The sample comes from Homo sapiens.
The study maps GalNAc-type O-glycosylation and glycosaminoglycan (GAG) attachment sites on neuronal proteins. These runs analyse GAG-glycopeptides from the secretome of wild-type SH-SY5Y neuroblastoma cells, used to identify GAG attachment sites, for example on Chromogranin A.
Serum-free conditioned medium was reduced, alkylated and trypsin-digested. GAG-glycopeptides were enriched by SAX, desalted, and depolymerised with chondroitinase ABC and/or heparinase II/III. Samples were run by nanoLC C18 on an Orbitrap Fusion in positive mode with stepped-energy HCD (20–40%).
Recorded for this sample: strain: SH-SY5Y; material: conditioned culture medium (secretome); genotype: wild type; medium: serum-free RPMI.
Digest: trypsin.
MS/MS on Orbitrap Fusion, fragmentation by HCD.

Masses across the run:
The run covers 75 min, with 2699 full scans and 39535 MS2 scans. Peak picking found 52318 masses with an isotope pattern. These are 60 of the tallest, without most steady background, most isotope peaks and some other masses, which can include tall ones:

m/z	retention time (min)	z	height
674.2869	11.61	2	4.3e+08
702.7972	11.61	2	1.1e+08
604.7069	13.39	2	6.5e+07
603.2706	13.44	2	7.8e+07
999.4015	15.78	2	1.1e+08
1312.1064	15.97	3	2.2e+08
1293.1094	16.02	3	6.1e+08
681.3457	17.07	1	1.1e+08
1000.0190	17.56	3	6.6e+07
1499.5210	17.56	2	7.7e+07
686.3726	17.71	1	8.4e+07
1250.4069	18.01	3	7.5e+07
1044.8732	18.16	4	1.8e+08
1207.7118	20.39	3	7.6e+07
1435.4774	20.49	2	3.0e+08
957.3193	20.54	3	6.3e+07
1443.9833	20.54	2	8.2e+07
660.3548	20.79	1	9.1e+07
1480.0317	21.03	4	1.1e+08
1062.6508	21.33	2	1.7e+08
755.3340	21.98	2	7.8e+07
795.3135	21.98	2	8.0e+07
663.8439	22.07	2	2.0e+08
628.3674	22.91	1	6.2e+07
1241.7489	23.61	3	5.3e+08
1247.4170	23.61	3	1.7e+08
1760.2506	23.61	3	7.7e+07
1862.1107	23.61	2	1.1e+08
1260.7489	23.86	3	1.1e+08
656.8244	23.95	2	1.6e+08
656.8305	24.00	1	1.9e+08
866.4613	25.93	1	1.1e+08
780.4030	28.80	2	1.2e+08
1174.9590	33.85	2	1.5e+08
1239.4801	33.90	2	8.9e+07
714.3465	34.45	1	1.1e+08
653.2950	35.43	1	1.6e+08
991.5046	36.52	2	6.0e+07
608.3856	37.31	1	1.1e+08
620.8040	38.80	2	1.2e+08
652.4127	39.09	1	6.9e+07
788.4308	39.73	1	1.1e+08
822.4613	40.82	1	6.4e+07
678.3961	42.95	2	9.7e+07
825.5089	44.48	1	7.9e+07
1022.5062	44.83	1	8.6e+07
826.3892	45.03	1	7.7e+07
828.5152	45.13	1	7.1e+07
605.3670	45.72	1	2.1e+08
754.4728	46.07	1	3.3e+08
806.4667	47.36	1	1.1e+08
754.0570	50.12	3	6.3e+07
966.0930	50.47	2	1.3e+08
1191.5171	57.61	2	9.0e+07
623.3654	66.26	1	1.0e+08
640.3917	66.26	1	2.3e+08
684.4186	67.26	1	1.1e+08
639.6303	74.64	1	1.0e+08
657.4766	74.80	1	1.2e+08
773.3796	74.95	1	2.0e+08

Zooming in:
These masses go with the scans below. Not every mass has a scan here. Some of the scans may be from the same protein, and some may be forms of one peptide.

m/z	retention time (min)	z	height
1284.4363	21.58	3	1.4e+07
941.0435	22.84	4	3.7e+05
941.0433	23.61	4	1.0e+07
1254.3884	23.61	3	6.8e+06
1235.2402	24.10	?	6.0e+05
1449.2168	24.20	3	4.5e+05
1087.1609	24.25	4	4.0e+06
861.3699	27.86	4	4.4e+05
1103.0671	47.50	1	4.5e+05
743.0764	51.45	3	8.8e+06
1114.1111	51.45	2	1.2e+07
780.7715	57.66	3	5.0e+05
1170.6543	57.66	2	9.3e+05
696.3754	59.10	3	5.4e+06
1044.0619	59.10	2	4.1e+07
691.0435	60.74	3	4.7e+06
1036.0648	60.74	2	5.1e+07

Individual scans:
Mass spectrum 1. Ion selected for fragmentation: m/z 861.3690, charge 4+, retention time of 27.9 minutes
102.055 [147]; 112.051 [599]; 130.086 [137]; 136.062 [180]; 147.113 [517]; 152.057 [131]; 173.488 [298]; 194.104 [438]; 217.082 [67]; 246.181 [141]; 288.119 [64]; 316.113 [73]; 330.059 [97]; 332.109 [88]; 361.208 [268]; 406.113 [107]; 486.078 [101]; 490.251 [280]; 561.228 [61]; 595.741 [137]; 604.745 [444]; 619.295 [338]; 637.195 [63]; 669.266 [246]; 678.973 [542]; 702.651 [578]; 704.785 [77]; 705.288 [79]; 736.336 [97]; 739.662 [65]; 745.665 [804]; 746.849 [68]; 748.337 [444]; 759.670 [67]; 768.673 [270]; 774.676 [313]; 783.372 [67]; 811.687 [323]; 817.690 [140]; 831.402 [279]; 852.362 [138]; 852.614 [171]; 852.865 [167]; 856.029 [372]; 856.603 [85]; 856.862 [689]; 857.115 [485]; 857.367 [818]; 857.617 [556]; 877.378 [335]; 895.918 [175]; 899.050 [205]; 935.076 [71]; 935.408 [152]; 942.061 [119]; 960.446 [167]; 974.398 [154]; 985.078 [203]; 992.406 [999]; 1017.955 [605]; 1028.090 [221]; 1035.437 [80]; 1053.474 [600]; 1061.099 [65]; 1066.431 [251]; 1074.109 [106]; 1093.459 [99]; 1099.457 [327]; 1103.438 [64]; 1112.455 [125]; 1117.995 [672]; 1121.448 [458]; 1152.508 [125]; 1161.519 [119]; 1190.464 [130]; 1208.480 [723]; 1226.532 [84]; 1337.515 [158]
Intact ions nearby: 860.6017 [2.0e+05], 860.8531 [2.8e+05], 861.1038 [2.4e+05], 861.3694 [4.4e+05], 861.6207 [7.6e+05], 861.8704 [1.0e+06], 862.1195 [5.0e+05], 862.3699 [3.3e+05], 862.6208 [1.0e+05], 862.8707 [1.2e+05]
Peptide call: C(cys)GSGPVHISGQHLVAVEEDAESEDEEEEDVK
Certainty: fair
Competing matches: none
Protein: Nucleophosmin (NPM1, P06748), if the peptide is right
Peak labels: y1 = 147.113; y2 = 246.181; y3 = 361.208; y4 = 490.251; y5 = 619.295; y6 = 748.337; y7 = 877.378; y8 = 992.406; y9 = 1121.448; y9(2+) = 561.228; y10 = 1208.480; y10(2+) = 604.745; y11 = 1337.515; y11(2+) = 669.266; y12(2+) = 704.785; b16(2+) = 831.402; b17(2+) = 895.918; b18(2+) = 960.446; b19(2+) = 1017.955; b19(3+) = 678.973; b20(2+) = 1053.474; b20(3+) = 702.651; b21(2+) = 1117.995; b21(3+) = 745.665; b22(2+) = 1161.519; b22(3+) = 774.676; b23(3+) = 817.690; b24(3+) = 856.029; b25(3+) = 899.050; b26(3+) = 942.061; b27(3+) = 985.078; b28(3+) = 1028.090; b29(3+) = 1066.431; b30(3+) = 1099.457; y1-NH3 = 130.086; y8-H2O = 974.398; y9-H2O = 1103.438; y10-H2O = 1190.464; y10-H2O(2+) = 595.741; b22-H2O(2+) = 1152.508; precursor-H2O(4+) = 856.862; precursor-NH3(4+) = 857.115; internal ES = 217.082; internal AES = 288.119; internal EDA = 316.113; internal SED = 332.109; Imm-E = 102.055; y12(2+) M+1 = 705.288; precursor-NH3(4+) M+1 = 857.367; precursor-NH3(4+) M+2 = 857.617

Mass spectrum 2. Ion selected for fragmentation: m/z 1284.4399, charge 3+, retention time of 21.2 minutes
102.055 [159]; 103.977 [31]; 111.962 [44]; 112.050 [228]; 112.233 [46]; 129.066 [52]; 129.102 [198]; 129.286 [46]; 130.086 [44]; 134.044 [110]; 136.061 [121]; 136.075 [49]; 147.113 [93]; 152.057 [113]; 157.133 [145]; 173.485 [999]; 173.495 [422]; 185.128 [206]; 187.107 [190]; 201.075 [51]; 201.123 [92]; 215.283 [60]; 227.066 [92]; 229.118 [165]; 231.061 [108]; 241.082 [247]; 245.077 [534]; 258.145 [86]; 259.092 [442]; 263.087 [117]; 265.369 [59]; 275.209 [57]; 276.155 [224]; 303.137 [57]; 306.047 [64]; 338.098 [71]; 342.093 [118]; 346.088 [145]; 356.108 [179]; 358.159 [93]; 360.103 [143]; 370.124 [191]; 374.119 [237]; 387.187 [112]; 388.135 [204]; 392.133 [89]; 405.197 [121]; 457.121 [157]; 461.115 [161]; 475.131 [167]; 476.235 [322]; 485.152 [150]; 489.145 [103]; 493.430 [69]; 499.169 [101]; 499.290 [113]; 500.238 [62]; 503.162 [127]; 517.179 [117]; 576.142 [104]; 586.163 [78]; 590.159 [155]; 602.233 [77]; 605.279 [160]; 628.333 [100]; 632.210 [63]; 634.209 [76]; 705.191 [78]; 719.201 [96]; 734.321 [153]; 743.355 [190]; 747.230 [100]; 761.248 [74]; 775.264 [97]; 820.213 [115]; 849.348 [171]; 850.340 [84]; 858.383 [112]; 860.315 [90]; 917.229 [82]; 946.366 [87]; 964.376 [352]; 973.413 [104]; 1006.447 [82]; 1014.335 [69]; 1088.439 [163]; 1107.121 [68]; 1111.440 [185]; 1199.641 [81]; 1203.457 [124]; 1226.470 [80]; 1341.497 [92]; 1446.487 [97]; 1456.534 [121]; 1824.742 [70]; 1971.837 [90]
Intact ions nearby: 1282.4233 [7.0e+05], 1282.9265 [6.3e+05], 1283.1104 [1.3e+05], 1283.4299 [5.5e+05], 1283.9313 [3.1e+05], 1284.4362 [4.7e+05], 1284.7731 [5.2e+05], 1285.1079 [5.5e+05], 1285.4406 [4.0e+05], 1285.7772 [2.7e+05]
Peptide call: KLAADEDDDDDDEEDDDEDDDDDDFDDEEAEEK
Certainty: firm
Competing matches: none
Protein: Nucleophosmin (NPM1, P06748)
Peak labels: y1 = 147.113; y2 = 276.155; y3 = 405.197; y4 = 476.235; y5 = 605.279; y6 = 734.321; y7 = 849.348; y8 = 964.376; y9 = 1111.440; y10 = 1226.470; y11 = 1341.497; y12 = 1456.534; b5 = 499.290; b6 = 628.333; b7 = 743.355; b8 = 858.383; b9 = 973.413; b10 = 1088.439; b11 = 1203.457; b11(2+) = 602.233; y1-H2O = 129.102; y1-NH3 = 130.086; y2-H2O = 258.145; y3-H2O = 387.187; y8-H2O = 946.366; y17-H2O(2+) = 1014.335; internal DED-H2O = 342.093; internal DDD = 346.088; internal DEE-H2O = 356.108; internal DED = 360.103; internal DEE = 374.119; internal DDDD = 461.115; internal DEDD = 475.131; internal DDEE = 489.145; Imm-E = 102.055

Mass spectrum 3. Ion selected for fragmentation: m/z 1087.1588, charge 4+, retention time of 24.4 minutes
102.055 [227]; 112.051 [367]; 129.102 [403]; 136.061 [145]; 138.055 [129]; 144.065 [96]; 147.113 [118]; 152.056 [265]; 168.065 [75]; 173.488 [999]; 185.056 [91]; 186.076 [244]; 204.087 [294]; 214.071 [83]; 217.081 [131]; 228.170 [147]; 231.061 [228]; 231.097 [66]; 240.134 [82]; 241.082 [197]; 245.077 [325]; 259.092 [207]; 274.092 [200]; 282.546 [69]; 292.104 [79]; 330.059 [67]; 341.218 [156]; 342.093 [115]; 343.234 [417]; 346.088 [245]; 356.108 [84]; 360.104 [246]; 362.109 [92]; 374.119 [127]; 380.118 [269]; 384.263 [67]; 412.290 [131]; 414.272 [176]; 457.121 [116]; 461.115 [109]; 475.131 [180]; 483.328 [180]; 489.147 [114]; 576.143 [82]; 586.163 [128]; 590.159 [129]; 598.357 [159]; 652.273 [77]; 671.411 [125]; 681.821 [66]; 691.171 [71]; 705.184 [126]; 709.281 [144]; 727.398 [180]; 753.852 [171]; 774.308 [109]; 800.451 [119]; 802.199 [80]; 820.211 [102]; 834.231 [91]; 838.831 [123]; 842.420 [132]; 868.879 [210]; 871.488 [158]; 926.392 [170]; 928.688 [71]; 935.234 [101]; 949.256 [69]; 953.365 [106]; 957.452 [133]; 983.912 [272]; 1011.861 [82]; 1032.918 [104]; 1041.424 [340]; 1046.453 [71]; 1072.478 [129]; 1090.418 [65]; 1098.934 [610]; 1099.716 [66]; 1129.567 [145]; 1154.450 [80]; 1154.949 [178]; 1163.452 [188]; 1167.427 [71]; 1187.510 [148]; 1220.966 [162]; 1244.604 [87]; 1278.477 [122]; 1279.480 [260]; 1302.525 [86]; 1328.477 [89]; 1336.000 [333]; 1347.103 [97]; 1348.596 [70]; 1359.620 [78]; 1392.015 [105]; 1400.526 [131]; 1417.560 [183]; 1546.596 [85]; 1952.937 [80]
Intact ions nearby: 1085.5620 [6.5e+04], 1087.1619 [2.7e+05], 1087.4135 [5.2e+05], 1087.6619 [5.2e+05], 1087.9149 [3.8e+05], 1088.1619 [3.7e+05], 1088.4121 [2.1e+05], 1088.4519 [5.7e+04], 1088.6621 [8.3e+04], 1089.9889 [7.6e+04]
Peptide call: VKLAADEDDDDDDEEDDDEDDDDDDFDDEEAEEKAPVK
Certainty: firm
Competing matches: none
Protein: Nucleophosmin (NPM1, P06748)
Peak labels: y1 = 147.113; y3 = 343.234; y4 = 414.272; y6 = 671.411; y7 = 800.451; y8 = 871.488; y10 = 1129.567; y11 = 1244.604; y12 = 1359.620; y13(2+) = 753.852; y15(2+) = 868.879; y16(2+) = 926.392; y17(2+) = 983.912; y18(2+) = 1041.424; y19(2+) = 1098.934; y20(2+) = 1163.452; y21(2+) = 1220.966; y22(2+) = 1278.477; y23(2+) = 1336.000; y24(2+) = 1400.526; b2 = 228.170; b4 = 412.290; b5 = 483.328; b6 = 598.357; b7 = 727.398; b8 = 842.420; b9 = 957.452; b10 = 1072.478; b11 = 1187.510; b12 = 1302.525; b13 = 1417.560; b13(2+) = 709.281; b14 = 1546.596; b17(2+) = 953.365; y1-H2O = 129.102; y18-NH3(2+) = 1032.918; y19-NH3(2+) = 1090.418; y20-H2O(2+) = 1154.450; y20-NH3(2+) = 1154.949; y24-NH3(2+) = 1392.015; internal DE-CO = 217.081; internal DD = 231.061; internal EE-CO = 231.097; internal EE-H2O = 241.082; internal DE = 245.077; internal EE = 259.092; internal DED-H2O = 342.093; internal DDD = 346.088; internal DEE-H2O = 356.108; internal DED = 360.104; internal DEE = 374.119; internal KLAA = 384.263; internal DDDD = 461.115; internal DEDD = 475.131; internal DDEE = 489.147; Imm-E = 102.055

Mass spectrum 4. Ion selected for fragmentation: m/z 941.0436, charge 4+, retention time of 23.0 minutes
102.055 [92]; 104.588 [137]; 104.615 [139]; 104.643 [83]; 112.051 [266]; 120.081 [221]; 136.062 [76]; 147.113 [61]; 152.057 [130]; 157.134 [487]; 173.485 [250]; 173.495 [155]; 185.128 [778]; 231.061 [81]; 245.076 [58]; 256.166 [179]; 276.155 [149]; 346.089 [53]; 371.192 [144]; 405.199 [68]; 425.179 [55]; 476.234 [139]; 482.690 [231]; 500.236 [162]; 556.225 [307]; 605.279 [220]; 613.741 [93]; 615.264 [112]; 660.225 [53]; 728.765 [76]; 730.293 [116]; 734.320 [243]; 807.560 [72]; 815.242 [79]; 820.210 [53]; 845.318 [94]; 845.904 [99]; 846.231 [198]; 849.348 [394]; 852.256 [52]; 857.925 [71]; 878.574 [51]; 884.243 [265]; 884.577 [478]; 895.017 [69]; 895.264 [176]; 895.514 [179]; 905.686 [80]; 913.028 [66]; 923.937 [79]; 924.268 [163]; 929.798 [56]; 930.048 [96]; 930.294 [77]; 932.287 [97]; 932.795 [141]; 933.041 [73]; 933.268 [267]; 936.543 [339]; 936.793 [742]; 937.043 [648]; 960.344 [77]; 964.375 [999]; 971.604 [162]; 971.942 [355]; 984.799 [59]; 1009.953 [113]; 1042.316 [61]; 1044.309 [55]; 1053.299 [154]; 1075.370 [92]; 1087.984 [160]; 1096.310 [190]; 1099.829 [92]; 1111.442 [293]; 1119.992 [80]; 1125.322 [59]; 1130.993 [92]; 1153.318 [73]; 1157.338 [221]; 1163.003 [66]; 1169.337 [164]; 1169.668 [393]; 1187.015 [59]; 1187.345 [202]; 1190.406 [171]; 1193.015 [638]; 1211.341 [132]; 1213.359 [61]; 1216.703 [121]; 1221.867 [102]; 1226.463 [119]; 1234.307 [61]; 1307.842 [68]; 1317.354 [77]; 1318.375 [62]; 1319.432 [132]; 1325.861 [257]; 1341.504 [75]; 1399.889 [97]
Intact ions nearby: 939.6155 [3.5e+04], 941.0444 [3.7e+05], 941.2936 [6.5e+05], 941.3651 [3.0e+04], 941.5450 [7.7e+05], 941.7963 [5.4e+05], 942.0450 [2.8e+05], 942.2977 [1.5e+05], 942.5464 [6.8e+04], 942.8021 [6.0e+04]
Compared with scan 2, the neutral mass is about 90.15 Da lighter. Recurring here: scan 2's y4, y5, y6, y7, y8, y9, y10 and y11.
Peptide call: LAADEDDDDDDEEDDDEDDDDDDFDDEEAEEK, carrying a calcium ion in place of two protons (+37.947 Da) at an undetermined site
Certainty: good
Competing matches: none
Protein: Nucleophosmin (NPM1, P06748)
Peak labels: y1 = 147.113; y2 = 276.155; y3 = 405.199; y4 = 476.234; y5 = 605.279; y6 = 734.320; y7 = 849.348; y7(2+) = 425.179; y8 = 964.375; y8(2+) = 482.690; y9 = 1111.442; y9(2+) = 556.225; y10 = 1226.463; y10(2+) = 613.741; y11 = 1341.504; y12(2+) = 728.765; y16(2+) = 984.799; y17(2+) = 1042.316; y18(2+) = 1099.829; y19(2+) = 1157.338; y20(2+) = 1221.867; y30(4+) = 895.017; b2 = 185.128; b3 = 256.166; b4 = 371.192; b5 = 500.236; b6 = 615.264; b7 = 730.293; b8 = 845.318; b9 = 960.344; b10 = 1075.370; b11 = 1190.406; b12 = 1319.432; y20-NH3(2+) = 1213.359; a2 = 157.134; precursor-H2O(4+) = 936.543; precursor-NH3(4+) = 936.793; internal DD = 231.061; internal DE = 245.076; internal DDD = 346.089; Imm-E = 102.055; Imm-F = 120.081; y30(4+) M+1 = 895.264; y30(4+) M+2 = 895.514; precursor-NH3(4+) M+1 = 937.043

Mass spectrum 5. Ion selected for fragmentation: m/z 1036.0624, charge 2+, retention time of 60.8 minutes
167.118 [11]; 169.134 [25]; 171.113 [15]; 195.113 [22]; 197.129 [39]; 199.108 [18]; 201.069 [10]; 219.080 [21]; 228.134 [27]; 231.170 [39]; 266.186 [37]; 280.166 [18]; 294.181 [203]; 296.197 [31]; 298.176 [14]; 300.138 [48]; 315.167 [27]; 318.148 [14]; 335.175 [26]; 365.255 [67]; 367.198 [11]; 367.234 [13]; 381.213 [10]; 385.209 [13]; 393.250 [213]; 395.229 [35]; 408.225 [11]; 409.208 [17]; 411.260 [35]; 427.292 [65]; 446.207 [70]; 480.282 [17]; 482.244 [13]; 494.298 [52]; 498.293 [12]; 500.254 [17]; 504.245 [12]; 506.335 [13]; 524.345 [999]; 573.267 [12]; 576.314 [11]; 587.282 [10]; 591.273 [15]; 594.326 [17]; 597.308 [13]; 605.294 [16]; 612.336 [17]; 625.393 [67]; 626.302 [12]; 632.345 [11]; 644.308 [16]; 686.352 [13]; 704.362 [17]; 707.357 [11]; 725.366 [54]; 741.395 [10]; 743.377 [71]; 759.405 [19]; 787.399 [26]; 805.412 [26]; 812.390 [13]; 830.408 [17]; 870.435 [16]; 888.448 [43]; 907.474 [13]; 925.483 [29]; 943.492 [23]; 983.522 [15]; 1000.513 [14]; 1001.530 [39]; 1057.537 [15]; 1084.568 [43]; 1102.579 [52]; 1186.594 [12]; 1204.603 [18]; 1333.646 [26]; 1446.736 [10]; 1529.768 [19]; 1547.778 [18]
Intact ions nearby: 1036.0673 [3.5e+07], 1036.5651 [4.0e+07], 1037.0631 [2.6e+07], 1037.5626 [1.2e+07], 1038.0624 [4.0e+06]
Peptide call: MSVQPTVSLGGFEITPPVVL
Certainty: firm
Competing matches: none
Protein: Nucleophosmin (NPM1, P06748)
Peak labels: y2 = 231.170; y4 = 427.292; y5 = 524.345; y6 = 625.393; b2 = 219.080; b3 = 318.148; b4 = 446.207; b6 = 644.308; b7 = 743.377; b8 = 830.408; b9 = 943.492; b10 = 1000.513; b11 = 1057.537; b12 = 1204.603; b13 = 1333.646; b14 = 1446.736; b15 = 1547.778; b2-H2O = 201.069; b3-H2O = 300.138; b6-H2O = 626.302; b7-H2O = 725.366; b8-H2O = 812.390; b9-H2O = 925.483; b12-H2O = 1186.594; b15-H2O = 1529.768; internal PP-CO = 167.118; internal PV-CO = 169.134; internal LG = 171.113; internal PP = 195.113; internal PV = 197.129; internal PT = 199.108; internal VQ = 228.134; internal PTV-H2O = 280.166; internal PPV = 294.181; internal PVV = 296.197; internal PTV = 298.176; internal SVQ = 315.167; internal PTVS = 385.209; internal PPVV = 393.250; internal TPPV = 395.229; internal PTVSL = 498.293

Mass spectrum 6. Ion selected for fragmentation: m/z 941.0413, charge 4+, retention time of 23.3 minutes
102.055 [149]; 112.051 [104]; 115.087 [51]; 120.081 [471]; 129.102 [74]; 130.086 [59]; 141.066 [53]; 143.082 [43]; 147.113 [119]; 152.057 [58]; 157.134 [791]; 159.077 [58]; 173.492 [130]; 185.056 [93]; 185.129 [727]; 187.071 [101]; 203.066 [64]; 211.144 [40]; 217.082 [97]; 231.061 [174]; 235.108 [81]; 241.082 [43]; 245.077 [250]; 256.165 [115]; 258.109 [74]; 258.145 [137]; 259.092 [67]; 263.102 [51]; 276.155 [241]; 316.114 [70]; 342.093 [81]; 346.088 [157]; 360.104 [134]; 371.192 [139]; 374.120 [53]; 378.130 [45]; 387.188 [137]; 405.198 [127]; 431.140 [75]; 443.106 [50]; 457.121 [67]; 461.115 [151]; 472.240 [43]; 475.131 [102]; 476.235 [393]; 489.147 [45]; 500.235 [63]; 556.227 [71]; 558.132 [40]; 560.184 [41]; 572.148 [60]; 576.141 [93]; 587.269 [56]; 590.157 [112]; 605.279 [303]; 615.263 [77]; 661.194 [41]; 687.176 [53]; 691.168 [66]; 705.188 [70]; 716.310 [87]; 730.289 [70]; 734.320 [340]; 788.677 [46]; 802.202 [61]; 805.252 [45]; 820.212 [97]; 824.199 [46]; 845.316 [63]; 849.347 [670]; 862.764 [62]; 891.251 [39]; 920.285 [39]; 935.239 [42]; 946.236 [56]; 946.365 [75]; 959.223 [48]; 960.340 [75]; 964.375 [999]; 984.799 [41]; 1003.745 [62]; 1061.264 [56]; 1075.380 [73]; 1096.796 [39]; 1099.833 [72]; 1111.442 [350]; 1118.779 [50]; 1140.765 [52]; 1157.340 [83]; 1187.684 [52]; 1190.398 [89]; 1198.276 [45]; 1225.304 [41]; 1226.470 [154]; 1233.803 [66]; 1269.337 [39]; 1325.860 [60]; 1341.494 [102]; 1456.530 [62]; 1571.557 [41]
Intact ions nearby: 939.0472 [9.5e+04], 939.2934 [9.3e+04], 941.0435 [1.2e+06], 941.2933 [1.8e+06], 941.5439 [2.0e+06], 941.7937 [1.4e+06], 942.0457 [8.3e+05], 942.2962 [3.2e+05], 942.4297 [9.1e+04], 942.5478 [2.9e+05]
The same precursor as scan 4 and at about the same time. A modification may sit on another residue here, which would move the fragments between the two sites. The peaks in common include scan 4's y8, y9, y9(2+), y10, y11, y16(2+), y18(2+) and y19(2+).
Peptide call: LAADEDDDDDDEEDDDEDDDDDDFDDEEAEEK + a calcium ion in place of two protons (+37.947 Da) (site open)
Certainty: good
Competing matches: none
Protein: Nucleophosmin (NPM1, P06748)
Peak labels: y1 = 147.113; y2 = 276.155; y3 = 405.198; y4 = 476.235; y5 = 605.279; y6 = 734.320; y7 = 849.347; y8 = 964.375; y9 = 1111.442; y9(2+) = 556.227; y10 = 1226.470; y11 = 1341.494; y12 = 1456.530; y13(2+) = 805.252; y14(2+) = 862.764; y15(2+) = 920.285; y16(2+) = 984.799; y18(2+) = 1099.833; y19(2+) = 1157.340; b2 = 185.129; b3 = 256.165; b4 = 371.192; b5 = 500.235; b6 = 615.263; b7 = 730.289; b8 = 845.316; b9 = 960.340; b10 = 1075.380; b11 = 1190.398; y1-H2O = 129.102; y1-NH3 = 130.086; y2-H2O = 258.145; y3-H2O = 387.188; y5-H2O = 587.269; y6-H2O = 716.310; y8-H2O = 946.365; a2 = 157.134; a5 = 472.240; internal AA-CO = 115.087; internal AA = 143.082; internal AD-CO = 159.077; internal AD = 187.071; internal DD-CO = 203.066; internal DE-CO = 217.082; internal DD = 231.061; internal DF-CO = 235.108; internal EE-H2O = 241.082; internal DE = 245.077; internal AAD = 258.109; internal EE = 259.092; internal DF = 263.102; internal ADE = 316.114; internal DED-H2O = 342.093; internal DDD = 346.088; internal DED = 360.104; internal DEE = 374.120; internal DDF = 378.130; internal ADED = 431.140; internal DDDD = 461.115; internal DEDD = 475.131; internal DDEE = 489.147; Imm-E = 102.055; Imm-F = 120.081

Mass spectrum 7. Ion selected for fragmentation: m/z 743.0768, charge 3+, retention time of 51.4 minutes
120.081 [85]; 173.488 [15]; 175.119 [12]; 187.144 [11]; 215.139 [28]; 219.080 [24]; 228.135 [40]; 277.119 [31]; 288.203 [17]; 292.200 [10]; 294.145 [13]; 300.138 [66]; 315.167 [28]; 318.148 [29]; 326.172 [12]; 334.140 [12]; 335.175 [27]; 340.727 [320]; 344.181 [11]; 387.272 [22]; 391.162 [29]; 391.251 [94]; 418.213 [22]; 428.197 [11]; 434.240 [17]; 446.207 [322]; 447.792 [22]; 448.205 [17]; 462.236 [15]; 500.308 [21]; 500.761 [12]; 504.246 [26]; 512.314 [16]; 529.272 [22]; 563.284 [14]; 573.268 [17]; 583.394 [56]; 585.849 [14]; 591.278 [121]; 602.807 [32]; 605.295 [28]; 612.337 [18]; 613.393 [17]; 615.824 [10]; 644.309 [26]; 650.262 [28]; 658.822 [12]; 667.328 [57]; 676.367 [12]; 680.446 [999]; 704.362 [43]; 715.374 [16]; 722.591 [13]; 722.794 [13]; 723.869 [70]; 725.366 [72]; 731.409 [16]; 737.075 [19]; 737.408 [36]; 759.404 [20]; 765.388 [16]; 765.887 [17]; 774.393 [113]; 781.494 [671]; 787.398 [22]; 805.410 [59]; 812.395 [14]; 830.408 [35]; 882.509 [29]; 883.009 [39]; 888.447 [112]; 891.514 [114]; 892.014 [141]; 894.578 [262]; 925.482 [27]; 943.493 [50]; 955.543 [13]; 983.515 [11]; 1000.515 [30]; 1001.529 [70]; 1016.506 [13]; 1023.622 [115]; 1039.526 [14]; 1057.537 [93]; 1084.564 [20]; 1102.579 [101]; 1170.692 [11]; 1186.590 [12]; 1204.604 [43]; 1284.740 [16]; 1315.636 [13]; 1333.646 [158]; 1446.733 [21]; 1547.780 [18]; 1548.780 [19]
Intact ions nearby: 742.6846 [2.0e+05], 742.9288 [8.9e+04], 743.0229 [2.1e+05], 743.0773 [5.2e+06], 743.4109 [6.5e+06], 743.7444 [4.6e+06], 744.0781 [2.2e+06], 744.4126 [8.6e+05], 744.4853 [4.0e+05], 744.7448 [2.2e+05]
Relative to scan 5, this peptide measures about 156.10 Da heavier. The peaks in common include that scan's b8, b9, b10, b11, b12, b13, b14 and b15. Shifted by that mass: that scan's y2 to 387.272 (y3 here), y4 to 583.394 (y5 here), y5 to 680.446 (y6 here), y6 to 781.494 (y7 here).
Peptide call: MSVQPTVSLGGFEITPPVVLR
Certainty: firm
Competing matches: none
Protein: Nucleophosmin (NPM1, P06748)
Peak labels: y1 = 175.119; y2 = 288.203; y3 = 387.272; y5 = 583.394; y5(2+) = 292.200; y6 = 680.446; y6(2+) = 340.727; y7 = 781.494; y7(2+) = 391.251; y8 = 894.578; y8(2+) = 447.792; y9 = 1023.622; y9(2+) = 512.314; y10 = 1170.692; y10(2+) = 585.849; y12 = 1284.740; y17(2+) = 891.514; y18(2+) = 955.543; b2 = 219.080; b3 = 318.148; b4 = 446.207; b6 = 644.309; b8 = 830.408; b9 = 943.493; b10 = 1000.515; b11 = 1057.537; b12 = 1204.604; b13 = 1333.646; b14 = 1446.733; b15 = 1547.780; y17-H2O(2+) = 882.509; b3-H2O = 300.138; b4-H2O = 428.197; b7-H2O = 725.366; b8-H2O = 812.395; b9-H2O = 925.482; b11-H2O = 1039.526; b12-H2O = 1186.590; b13-H2O = 1315.636; a4 = 418.213; precursor-H2O(3+) = 737.075; precursor-NH3(3+) = 737.408; internal IT-CO = 187.144; internal IT = 215.139; internal VQ = 228.135; internal FE = 277.119; internal SVQ = 315.167; internal EIT-H2O = 326.172; internal GFE = 334.140; internal EIT = 344.181; internal GGFE = 391.162; Imm-F = 120.081; y17-H2O(2+) M+1 = 883.009; y17(2+) M+1 = 892.014; b15 M+1 = 1548.780

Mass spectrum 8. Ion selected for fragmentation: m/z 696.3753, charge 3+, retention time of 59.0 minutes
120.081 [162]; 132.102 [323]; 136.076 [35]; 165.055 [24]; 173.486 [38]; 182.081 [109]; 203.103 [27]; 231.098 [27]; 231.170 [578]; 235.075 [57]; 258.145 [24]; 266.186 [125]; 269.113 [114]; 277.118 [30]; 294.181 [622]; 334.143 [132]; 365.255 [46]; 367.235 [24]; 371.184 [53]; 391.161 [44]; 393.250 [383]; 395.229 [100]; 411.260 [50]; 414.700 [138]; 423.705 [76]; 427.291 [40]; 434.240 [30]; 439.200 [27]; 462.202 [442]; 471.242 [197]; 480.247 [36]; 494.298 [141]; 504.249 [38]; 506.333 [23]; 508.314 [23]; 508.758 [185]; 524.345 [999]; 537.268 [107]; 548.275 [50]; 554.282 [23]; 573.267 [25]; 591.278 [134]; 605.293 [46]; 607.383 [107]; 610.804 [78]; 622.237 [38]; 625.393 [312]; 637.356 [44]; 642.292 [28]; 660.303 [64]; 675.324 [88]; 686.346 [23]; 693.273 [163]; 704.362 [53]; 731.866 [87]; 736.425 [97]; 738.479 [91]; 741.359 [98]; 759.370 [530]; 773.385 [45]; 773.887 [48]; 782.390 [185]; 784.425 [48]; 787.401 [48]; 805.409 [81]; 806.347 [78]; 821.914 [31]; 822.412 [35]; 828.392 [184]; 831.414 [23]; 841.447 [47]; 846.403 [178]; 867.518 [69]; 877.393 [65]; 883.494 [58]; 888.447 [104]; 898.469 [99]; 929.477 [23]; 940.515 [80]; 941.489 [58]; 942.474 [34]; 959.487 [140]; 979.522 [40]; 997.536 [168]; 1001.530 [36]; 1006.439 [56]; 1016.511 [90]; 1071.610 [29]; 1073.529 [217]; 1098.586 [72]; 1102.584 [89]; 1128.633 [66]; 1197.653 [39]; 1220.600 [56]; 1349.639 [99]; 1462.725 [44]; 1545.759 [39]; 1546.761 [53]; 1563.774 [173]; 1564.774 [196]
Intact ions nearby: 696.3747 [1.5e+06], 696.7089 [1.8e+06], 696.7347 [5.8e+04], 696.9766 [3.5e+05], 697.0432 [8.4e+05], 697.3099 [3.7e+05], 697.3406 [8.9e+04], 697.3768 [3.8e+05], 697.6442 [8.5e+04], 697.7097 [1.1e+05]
Compared with scan 5, the neutral mass is about 15.99 Da heavier. Shared peaks include scan 5's y2, y4, y5 and y6. Moved by the same mass: that scan's b2 to 235.075, b3 to 334.143, b4 to 462.202, b6 to 660.303, b7 to 759.370.
Peptide call: M(ox)SVQPTVSLGGFEITPPVVL
Certainty: firm
Competing matches: none
Protein: Nucleophosmin (NPM1, P06748)
Peak labels: y1 = 132.102; y2 = 231.170; y4 = 427.291; y5 = 524.345; y6 = 625.393; y7 = 738.479; y8 = 867.518; y10 = 1071.610; y11 = 1128.633; b2 = 235.075; b3 = 334.143; b4 = 462.202; b6 = 660.303; b7 = 759.370; b8 = 846.403; b9 = 959.487; b10 = 1016.511; b11 = 1073.529; b12 = 1220.600; b13 = 1349.639; b14 = 1462.725; b15 = 1563.774; y6-H2O = 607.383; b6-H2O = 642.292; b7-H2O = 741.359; b8-H2O = 828.392; b15-H2O = 1545.759; internal SLG = 258.145; internal FE = 277.118; internal PPV = 294.181; internal GGFE = 391.161; internal PPVV = 393.250; internal TPPV = 395.229; Imm-F = 120.081; b15-H2O M+1 = 1546.761; b15 M+1 = 1564.774

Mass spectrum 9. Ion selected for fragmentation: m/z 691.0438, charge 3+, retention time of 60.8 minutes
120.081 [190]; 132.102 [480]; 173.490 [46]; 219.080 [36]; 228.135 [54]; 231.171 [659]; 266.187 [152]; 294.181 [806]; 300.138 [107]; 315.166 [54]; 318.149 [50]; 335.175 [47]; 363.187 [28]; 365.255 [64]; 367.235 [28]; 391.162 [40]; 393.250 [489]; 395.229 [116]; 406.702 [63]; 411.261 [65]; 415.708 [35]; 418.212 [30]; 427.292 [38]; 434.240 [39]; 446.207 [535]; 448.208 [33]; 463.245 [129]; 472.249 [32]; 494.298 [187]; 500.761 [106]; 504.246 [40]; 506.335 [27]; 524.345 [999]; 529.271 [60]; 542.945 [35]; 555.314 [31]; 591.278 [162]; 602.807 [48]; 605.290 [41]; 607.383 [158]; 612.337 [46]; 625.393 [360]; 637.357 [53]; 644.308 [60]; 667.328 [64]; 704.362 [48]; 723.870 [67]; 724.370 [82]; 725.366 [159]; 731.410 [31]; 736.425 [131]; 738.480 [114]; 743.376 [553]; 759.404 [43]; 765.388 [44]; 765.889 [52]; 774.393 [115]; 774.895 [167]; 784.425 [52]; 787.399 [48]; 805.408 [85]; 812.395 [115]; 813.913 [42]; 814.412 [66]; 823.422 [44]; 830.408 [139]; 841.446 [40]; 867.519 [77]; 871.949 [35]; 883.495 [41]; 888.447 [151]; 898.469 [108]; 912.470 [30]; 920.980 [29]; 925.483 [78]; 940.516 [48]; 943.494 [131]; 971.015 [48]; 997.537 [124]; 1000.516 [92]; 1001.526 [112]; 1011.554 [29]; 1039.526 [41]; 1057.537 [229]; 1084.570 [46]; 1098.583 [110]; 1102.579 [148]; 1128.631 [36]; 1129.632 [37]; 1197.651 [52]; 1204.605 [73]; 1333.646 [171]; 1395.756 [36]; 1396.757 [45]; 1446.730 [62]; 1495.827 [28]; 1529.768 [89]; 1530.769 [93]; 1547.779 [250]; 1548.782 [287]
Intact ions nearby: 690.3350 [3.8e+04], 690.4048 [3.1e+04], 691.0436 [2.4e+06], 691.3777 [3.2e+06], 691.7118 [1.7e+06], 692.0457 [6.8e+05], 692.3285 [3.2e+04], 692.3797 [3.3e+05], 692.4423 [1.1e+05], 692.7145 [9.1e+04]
Same neutral mass as scan 5, at another charge and at about the same time. The peaks in common include that scan's b12, b13, b14, b15, y2, y4, y5 and y6.
Peptide call: MSVQPTVSLGGFEITPPVVL
Certainty: firm
Competing matches: none
Protein: Nucleophosmin (NPM1, P06748)
Peak labels: y1 = 132.102; y2 = 231.171; y4 = 427.292; y5 = 524.345; y6 = 625.393; y7 = 738.480; y8 = 867.519; y11 = 1128.631; b2 = 219.080; b3 = 318.149; b4 = 446.207; b6 = 644.308; b7 = 743.376; b8 = 830.408; b9 = 943.494; b10 = 1000.516; b11 = 1057.537; b12 = 1204.605; b13 = 1333.646; b14 = 1446.730; b15 = 1547.779; y6-H2O = 607.383; b3-H2O = 300.138; b7-H2O = 725.366; b8-H2O = 812.395; b9-H2O = 925.483; b11-H2O = 1039.526; b15-H2O = 1529.768; a4 = 418.212; internal VQ = 228.135; internal PPV = 294.181; internal SVQ = 315.166; internal GGFE = 391.162; internal PPVV = 393.250; internal TPPV = 395.229; internal PTVSLG = 555.314; Imm-F = 120.081; b10 M+1 = 1001.526; y11 M+1 = 1129.632; b15-H2O M+1 = 1530.769; b15 M+1 = 1548.782

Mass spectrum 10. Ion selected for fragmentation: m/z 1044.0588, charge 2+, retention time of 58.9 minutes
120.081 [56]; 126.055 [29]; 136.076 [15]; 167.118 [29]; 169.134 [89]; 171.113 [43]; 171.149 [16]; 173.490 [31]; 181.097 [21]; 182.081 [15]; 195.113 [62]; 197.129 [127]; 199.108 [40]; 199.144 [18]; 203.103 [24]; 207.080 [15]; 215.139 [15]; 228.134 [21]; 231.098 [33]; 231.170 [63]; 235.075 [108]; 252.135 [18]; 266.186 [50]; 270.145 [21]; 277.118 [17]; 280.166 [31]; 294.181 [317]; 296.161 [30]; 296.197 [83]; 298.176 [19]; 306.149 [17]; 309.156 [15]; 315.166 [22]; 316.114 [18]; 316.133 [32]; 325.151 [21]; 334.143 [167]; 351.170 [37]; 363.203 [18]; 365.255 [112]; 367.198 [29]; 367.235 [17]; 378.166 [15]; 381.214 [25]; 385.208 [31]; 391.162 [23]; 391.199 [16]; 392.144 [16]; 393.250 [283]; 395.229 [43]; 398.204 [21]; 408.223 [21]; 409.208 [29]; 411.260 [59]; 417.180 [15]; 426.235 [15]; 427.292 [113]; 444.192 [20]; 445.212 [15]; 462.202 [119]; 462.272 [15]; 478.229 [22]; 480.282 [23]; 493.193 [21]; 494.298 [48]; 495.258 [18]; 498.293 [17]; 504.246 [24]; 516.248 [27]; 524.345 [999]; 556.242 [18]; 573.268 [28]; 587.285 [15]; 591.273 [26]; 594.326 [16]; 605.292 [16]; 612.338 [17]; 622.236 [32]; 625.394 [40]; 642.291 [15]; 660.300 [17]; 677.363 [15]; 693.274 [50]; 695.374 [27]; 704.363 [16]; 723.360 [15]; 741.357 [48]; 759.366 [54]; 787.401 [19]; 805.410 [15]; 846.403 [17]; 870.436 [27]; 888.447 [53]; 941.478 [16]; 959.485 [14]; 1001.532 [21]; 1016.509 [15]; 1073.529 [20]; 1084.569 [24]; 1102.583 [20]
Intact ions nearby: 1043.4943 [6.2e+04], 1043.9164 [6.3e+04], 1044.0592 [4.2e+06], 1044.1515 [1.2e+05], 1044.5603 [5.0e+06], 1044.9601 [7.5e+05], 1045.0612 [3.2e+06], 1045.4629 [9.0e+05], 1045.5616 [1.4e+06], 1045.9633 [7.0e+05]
The same neutral mass as scan 8, at another charge and at about the same time. Recurring here: that scan's b8, b9, b10, b11, y2, y4, y5 and y6.
Peptide call: M(ox)SVQPTVSLGGFEITPPVVL
Certainty: firm
Competing matches: none
Protein: Nucleophosmin (NPM1, P06748)
Peak labels: y2 = 231.170; y4 = 427.292; y5 = 524.345; y6 = 625.394; b2 = 235.075; b3 = 334.143; b4 = 462.202; b6 = 660.300; b7 = 759.366; b8 = 846.403; b9 = 959.485; b10 = 1016.509; b11 = 1073.529; b3-CH4SO = 270.145; b3-H2O = 316.133; b4-CH4SO = 398.204; b4-H2O = 444.192; b5-CH4SO = 495.258; b6-H2O = 642.291; b7-CH4SO = 695.374; b7-H2O = 741.357; b9-H2O = 941.478; a2 = 207.080; a3 = 306.149; internal PP-CO = 167.118; internal PV-CO = 169.134; internal LG = 171.113; internal VV-CO = 171.149; internal PT-H2O = 181.097; internal PP = 195.113; internal PV = 197.129; internal PT = 199.108; internal VV = 199.144; internal IT = 215.139; internal VQ = 228.134; internal FE = 277.118; internal PTV-H2O = 280.166; internal PPV = 294.181; internal TPP = 296.161; internal PVV = 296.197; internal PTV = 298.176; internal SVQ = 315.166; internal PTVS = 385.208; internal GGFE = 391.162; internal PPVV = 393.250; internal TPPV = 395.229; internal VQPT = 426.235; internal PTVSL = 498.293; Imm-F = 120.081

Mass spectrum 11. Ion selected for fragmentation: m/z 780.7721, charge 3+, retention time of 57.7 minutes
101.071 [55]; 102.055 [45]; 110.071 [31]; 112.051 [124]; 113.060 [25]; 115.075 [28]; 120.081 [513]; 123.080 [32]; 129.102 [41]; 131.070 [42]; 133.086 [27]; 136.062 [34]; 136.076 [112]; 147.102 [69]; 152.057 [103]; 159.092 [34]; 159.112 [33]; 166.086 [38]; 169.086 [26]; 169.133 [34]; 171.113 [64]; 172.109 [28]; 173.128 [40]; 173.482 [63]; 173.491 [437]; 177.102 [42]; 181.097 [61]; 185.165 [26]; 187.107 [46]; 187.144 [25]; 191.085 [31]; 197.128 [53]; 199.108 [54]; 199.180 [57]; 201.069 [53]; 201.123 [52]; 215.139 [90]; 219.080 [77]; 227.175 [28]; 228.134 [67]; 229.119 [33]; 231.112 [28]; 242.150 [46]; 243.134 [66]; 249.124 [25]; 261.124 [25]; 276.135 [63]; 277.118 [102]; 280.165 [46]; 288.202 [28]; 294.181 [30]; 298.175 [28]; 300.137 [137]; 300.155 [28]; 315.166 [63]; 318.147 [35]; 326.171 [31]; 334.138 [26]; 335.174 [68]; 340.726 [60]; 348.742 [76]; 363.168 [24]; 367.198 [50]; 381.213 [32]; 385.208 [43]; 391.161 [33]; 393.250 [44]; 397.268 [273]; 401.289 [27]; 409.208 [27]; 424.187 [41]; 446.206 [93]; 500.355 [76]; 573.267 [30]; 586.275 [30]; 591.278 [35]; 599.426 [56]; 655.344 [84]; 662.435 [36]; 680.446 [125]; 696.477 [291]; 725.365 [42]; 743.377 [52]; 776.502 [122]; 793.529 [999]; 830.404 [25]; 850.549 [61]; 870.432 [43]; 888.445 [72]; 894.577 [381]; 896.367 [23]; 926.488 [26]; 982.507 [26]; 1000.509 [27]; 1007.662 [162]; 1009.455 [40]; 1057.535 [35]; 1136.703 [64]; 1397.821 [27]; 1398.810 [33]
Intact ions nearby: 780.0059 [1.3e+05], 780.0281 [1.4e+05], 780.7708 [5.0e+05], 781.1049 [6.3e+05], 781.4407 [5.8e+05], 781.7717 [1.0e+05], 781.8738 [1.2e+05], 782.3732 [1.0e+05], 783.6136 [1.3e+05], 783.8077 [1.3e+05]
Relative to scan 7, the neutral mass is about 113.09 Da heavier. Recurring here: scan 7's b2, b3, b4, b8, b10 and b11. Shifted by that mass, divided by the ion's charge: that scan's y1 to 288.202 (y2 here), y2 to 401.289 (y3 here), y3 to 500.355 (y4 here), y5 to 696.477 (y6 here), y5(2+) to 348.742 (y6(2+) here).
Peptide call: MSVQPTVSLGGFEITPPVVLRL
Certainty: firm
Competing matches: none
Protein: Nucleophosmin (NPM1, P06748)
Peak labels: y2 = 288.202; y3 = 401.289; y4 = 500.355; y5 = 599.426; y6 = 696.477; y6(2+) = 348.742; y7 = 793.529; y7(2+) = 397.268; y8 = 894.577; y9 = 1007.662; y10 = 1136.703; y13 = 1397.821; b2 = 219.080; b3 = 318.147; b4 = 446.206; b7 = 743.377; b8 = 830.404; b10 = 1000.509; b11 = 1057.535; y7-NH3 = 776.502; b2-H2O = 201.069; b3-H2O = 300.137; b7-H2O = 725.365; b10-H2O = 982.507; a2 = 191.085; internal SV-CO = 159.112; internal PV-CO = 169.133; internal LG = 171.113; internal TV-CO = 173.128; internal PT-H2O = 181.097; internal SV = 187.107; internal IT-CO = 187.144; internal PV = 197.128; internal PT = 199.108; internal TV = 201.123; internal IT = 215.139; internal VQ = 228.134; internal EI = 243.134; internal FE-CO = 249.124; internal FE = 277.118; internal PTV-H2O = 280.165; internal PPV = 294.181; internal PTV = 298.175; internal SVQ = 315.166; internal GFE = 334.138; internal PTVS = 385.208; internal GGFE = 391.161; internal PPVV = 393.250; internal PPVVLR = 662.435; Imm-Q = 101.071; Imm-E = 102.055; Imm-F = 120.081

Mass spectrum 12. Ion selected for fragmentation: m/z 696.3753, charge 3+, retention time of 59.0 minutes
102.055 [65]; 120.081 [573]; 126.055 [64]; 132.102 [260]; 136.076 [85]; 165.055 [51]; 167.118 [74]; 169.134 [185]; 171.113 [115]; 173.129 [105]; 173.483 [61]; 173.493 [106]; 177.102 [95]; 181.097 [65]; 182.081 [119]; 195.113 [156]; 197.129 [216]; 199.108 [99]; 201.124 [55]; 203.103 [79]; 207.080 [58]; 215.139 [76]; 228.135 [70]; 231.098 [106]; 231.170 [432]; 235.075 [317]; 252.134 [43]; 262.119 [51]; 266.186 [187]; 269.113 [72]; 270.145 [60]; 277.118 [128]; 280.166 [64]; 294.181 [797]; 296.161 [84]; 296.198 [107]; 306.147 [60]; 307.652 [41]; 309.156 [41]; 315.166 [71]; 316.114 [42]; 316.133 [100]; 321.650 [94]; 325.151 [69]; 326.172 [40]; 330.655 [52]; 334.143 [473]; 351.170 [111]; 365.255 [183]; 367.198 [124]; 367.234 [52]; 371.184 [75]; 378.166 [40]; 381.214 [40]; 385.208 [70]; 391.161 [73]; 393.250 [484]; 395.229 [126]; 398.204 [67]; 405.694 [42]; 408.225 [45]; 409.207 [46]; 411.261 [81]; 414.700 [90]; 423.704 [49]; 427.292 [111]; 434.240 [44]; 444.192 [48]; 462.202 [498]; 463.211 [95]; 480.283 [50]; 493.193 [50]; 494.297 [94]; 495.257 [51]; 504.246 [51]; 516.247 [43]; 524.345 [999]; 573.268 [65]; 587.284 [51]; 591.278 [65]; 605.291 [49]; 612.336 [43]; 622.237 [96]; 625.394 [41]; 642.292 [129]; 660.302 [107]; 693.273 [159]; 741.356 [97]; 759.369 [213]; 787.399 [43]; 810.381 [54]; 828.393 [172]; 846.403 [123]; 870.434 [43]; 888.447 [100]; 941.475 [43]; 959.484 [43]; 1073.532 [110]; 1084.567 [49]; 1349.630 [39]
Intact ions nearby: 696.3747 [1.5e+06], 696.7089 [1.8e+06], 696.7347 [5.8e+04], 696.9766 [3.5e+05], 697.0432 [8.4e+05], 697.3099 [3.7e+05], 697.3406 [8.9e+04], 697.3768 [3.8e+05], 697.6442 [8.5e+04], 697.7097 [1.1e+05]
The same precursor as scan 8 and at about the same time. Recurring here: scan 8's b9, b11, b13, y1, y2, y4, y5 and y6.
Peptide call: M(ox)SVQPTVSLGGFEITPPVVL
Certainty: firm
Competing matches: none
Protein: Nucleophosmin (NPM1, P06748)
Peak labels: y1 = 132.102; y2 = 231.170; y4 = 427.292; y5 = 524.345; y6 = 625.394; b2 = 235.075; b3 = 334.143; b4 = 462.202; b6 = 660.302; b7 = 759.369; b8 = 846.403; b9 = 959.484; b11 = 1073.532; b13 = 1349.630; b3-CH4SO = 270.145; b3-H2O = 316.133; b4-CH4SO = 398.204; b4-H2O = 444.192; b5-CH4SO = 495.257; b6-H2O = 642.292; b7-H2O = 741.356; b8-H2O = 828.393; b9-H2O = 941.475; a2 = 207.080; a3 = 306.147; internal PP-CO = 167.118; internal PV-CO = 169.134; internal LG = 171.113; internal TV-CO = 173.129; internal PT-H2O = 181.097; internal PP = 195.113; internal PV = 197.129; internal PT = 199.108; internal TV = 201.124; internal IT = 215.139; internal VQ = 228.135; internal GGF = 262.119; internal FE = 277.118; internal PPV = 294.181; internal TPP = 296.161; internal PVV = 296.198; internal SVQ = 315.166; internal PTVS = 385.208; internal GGFE = 391.161; internal PPVV = 393.250; internal TPPV = 395.229; Imm-E = 102.055; Imm-F = 120.081

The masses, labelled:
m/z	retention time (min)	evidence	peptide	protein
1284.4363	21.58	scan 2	KLAADEDDDDDDEEDDDEDDDDDDFDDEEAEEK	NPM1
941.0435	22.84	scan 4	LAADEDDDDDDEEDDDEDDDDDDFDDEEAEEK, carrying a calcium ion in place of two protons (+37.947 Da) at an undetermined site	NPM1
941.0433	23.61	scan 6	LAADEDDDDDDEEDDDEDDDDDDFDDEEAEEK + a calcium ion in place of two protons (+37.947 Da) (site open)	NPM1
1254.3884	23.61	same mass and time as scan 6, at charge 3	LAADEDDDDDDEEDDDEDDDDDDFDDEEAEEK with a calcium ion in place of two protons (+37.947 Da); the site is not settled	NPM1
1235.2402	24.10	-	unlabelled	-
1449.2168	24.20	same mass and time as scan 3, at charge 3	VKLAADEDDDDDDEEDDDEDDDDDDFDDEEAEEKAPVK	NPM1
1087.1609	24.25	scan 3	VKLAADEDDDDDDEEDDDEDDDDDDFDDEEAEEKAPVK	NPM1
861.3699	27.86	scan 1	C(cys)GSGPVHISGQHLVAVEEDAESEDEEEEDVK (uncertain)	NPM1, if the peptide is right
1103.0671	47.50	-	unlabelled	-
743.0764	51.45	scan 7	MSVQPTVSLGGFEITPPVVLR	NPM1
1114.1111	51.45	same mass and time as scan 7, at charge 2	MSVQPTVSLGGFEITPPVVLR	NPM1
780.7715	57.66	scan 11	MSVQPTVSLGGFEITPPVVLRL	NPM1
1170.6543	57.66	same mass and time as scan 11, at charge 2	MSVQPTVSLGGFEITPPVVLRL	NPM1
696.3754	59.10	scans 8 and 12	M(ox)SVQPTVSLGGFEITPPVVL	NPM1
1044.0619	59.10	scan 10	M(ox)SVQPTVSLGGFEITPPVVL	NPM1
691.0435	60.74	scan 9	MSVQPTVSLGGFEITPPVVL	NPM1
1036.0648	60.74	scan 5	MSVQPTVSLGGFEITPPVVL	NPM1

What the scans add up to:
- Scans 2, 3, 4, 5, 6, 7, 8, 9, 10, 11 and 12: 6 peptides of Nucleophosmin (NPM1, P06748). These scans cover residues 81-102 and 156-193 of its 294 residues. Scan 1 may belong here too.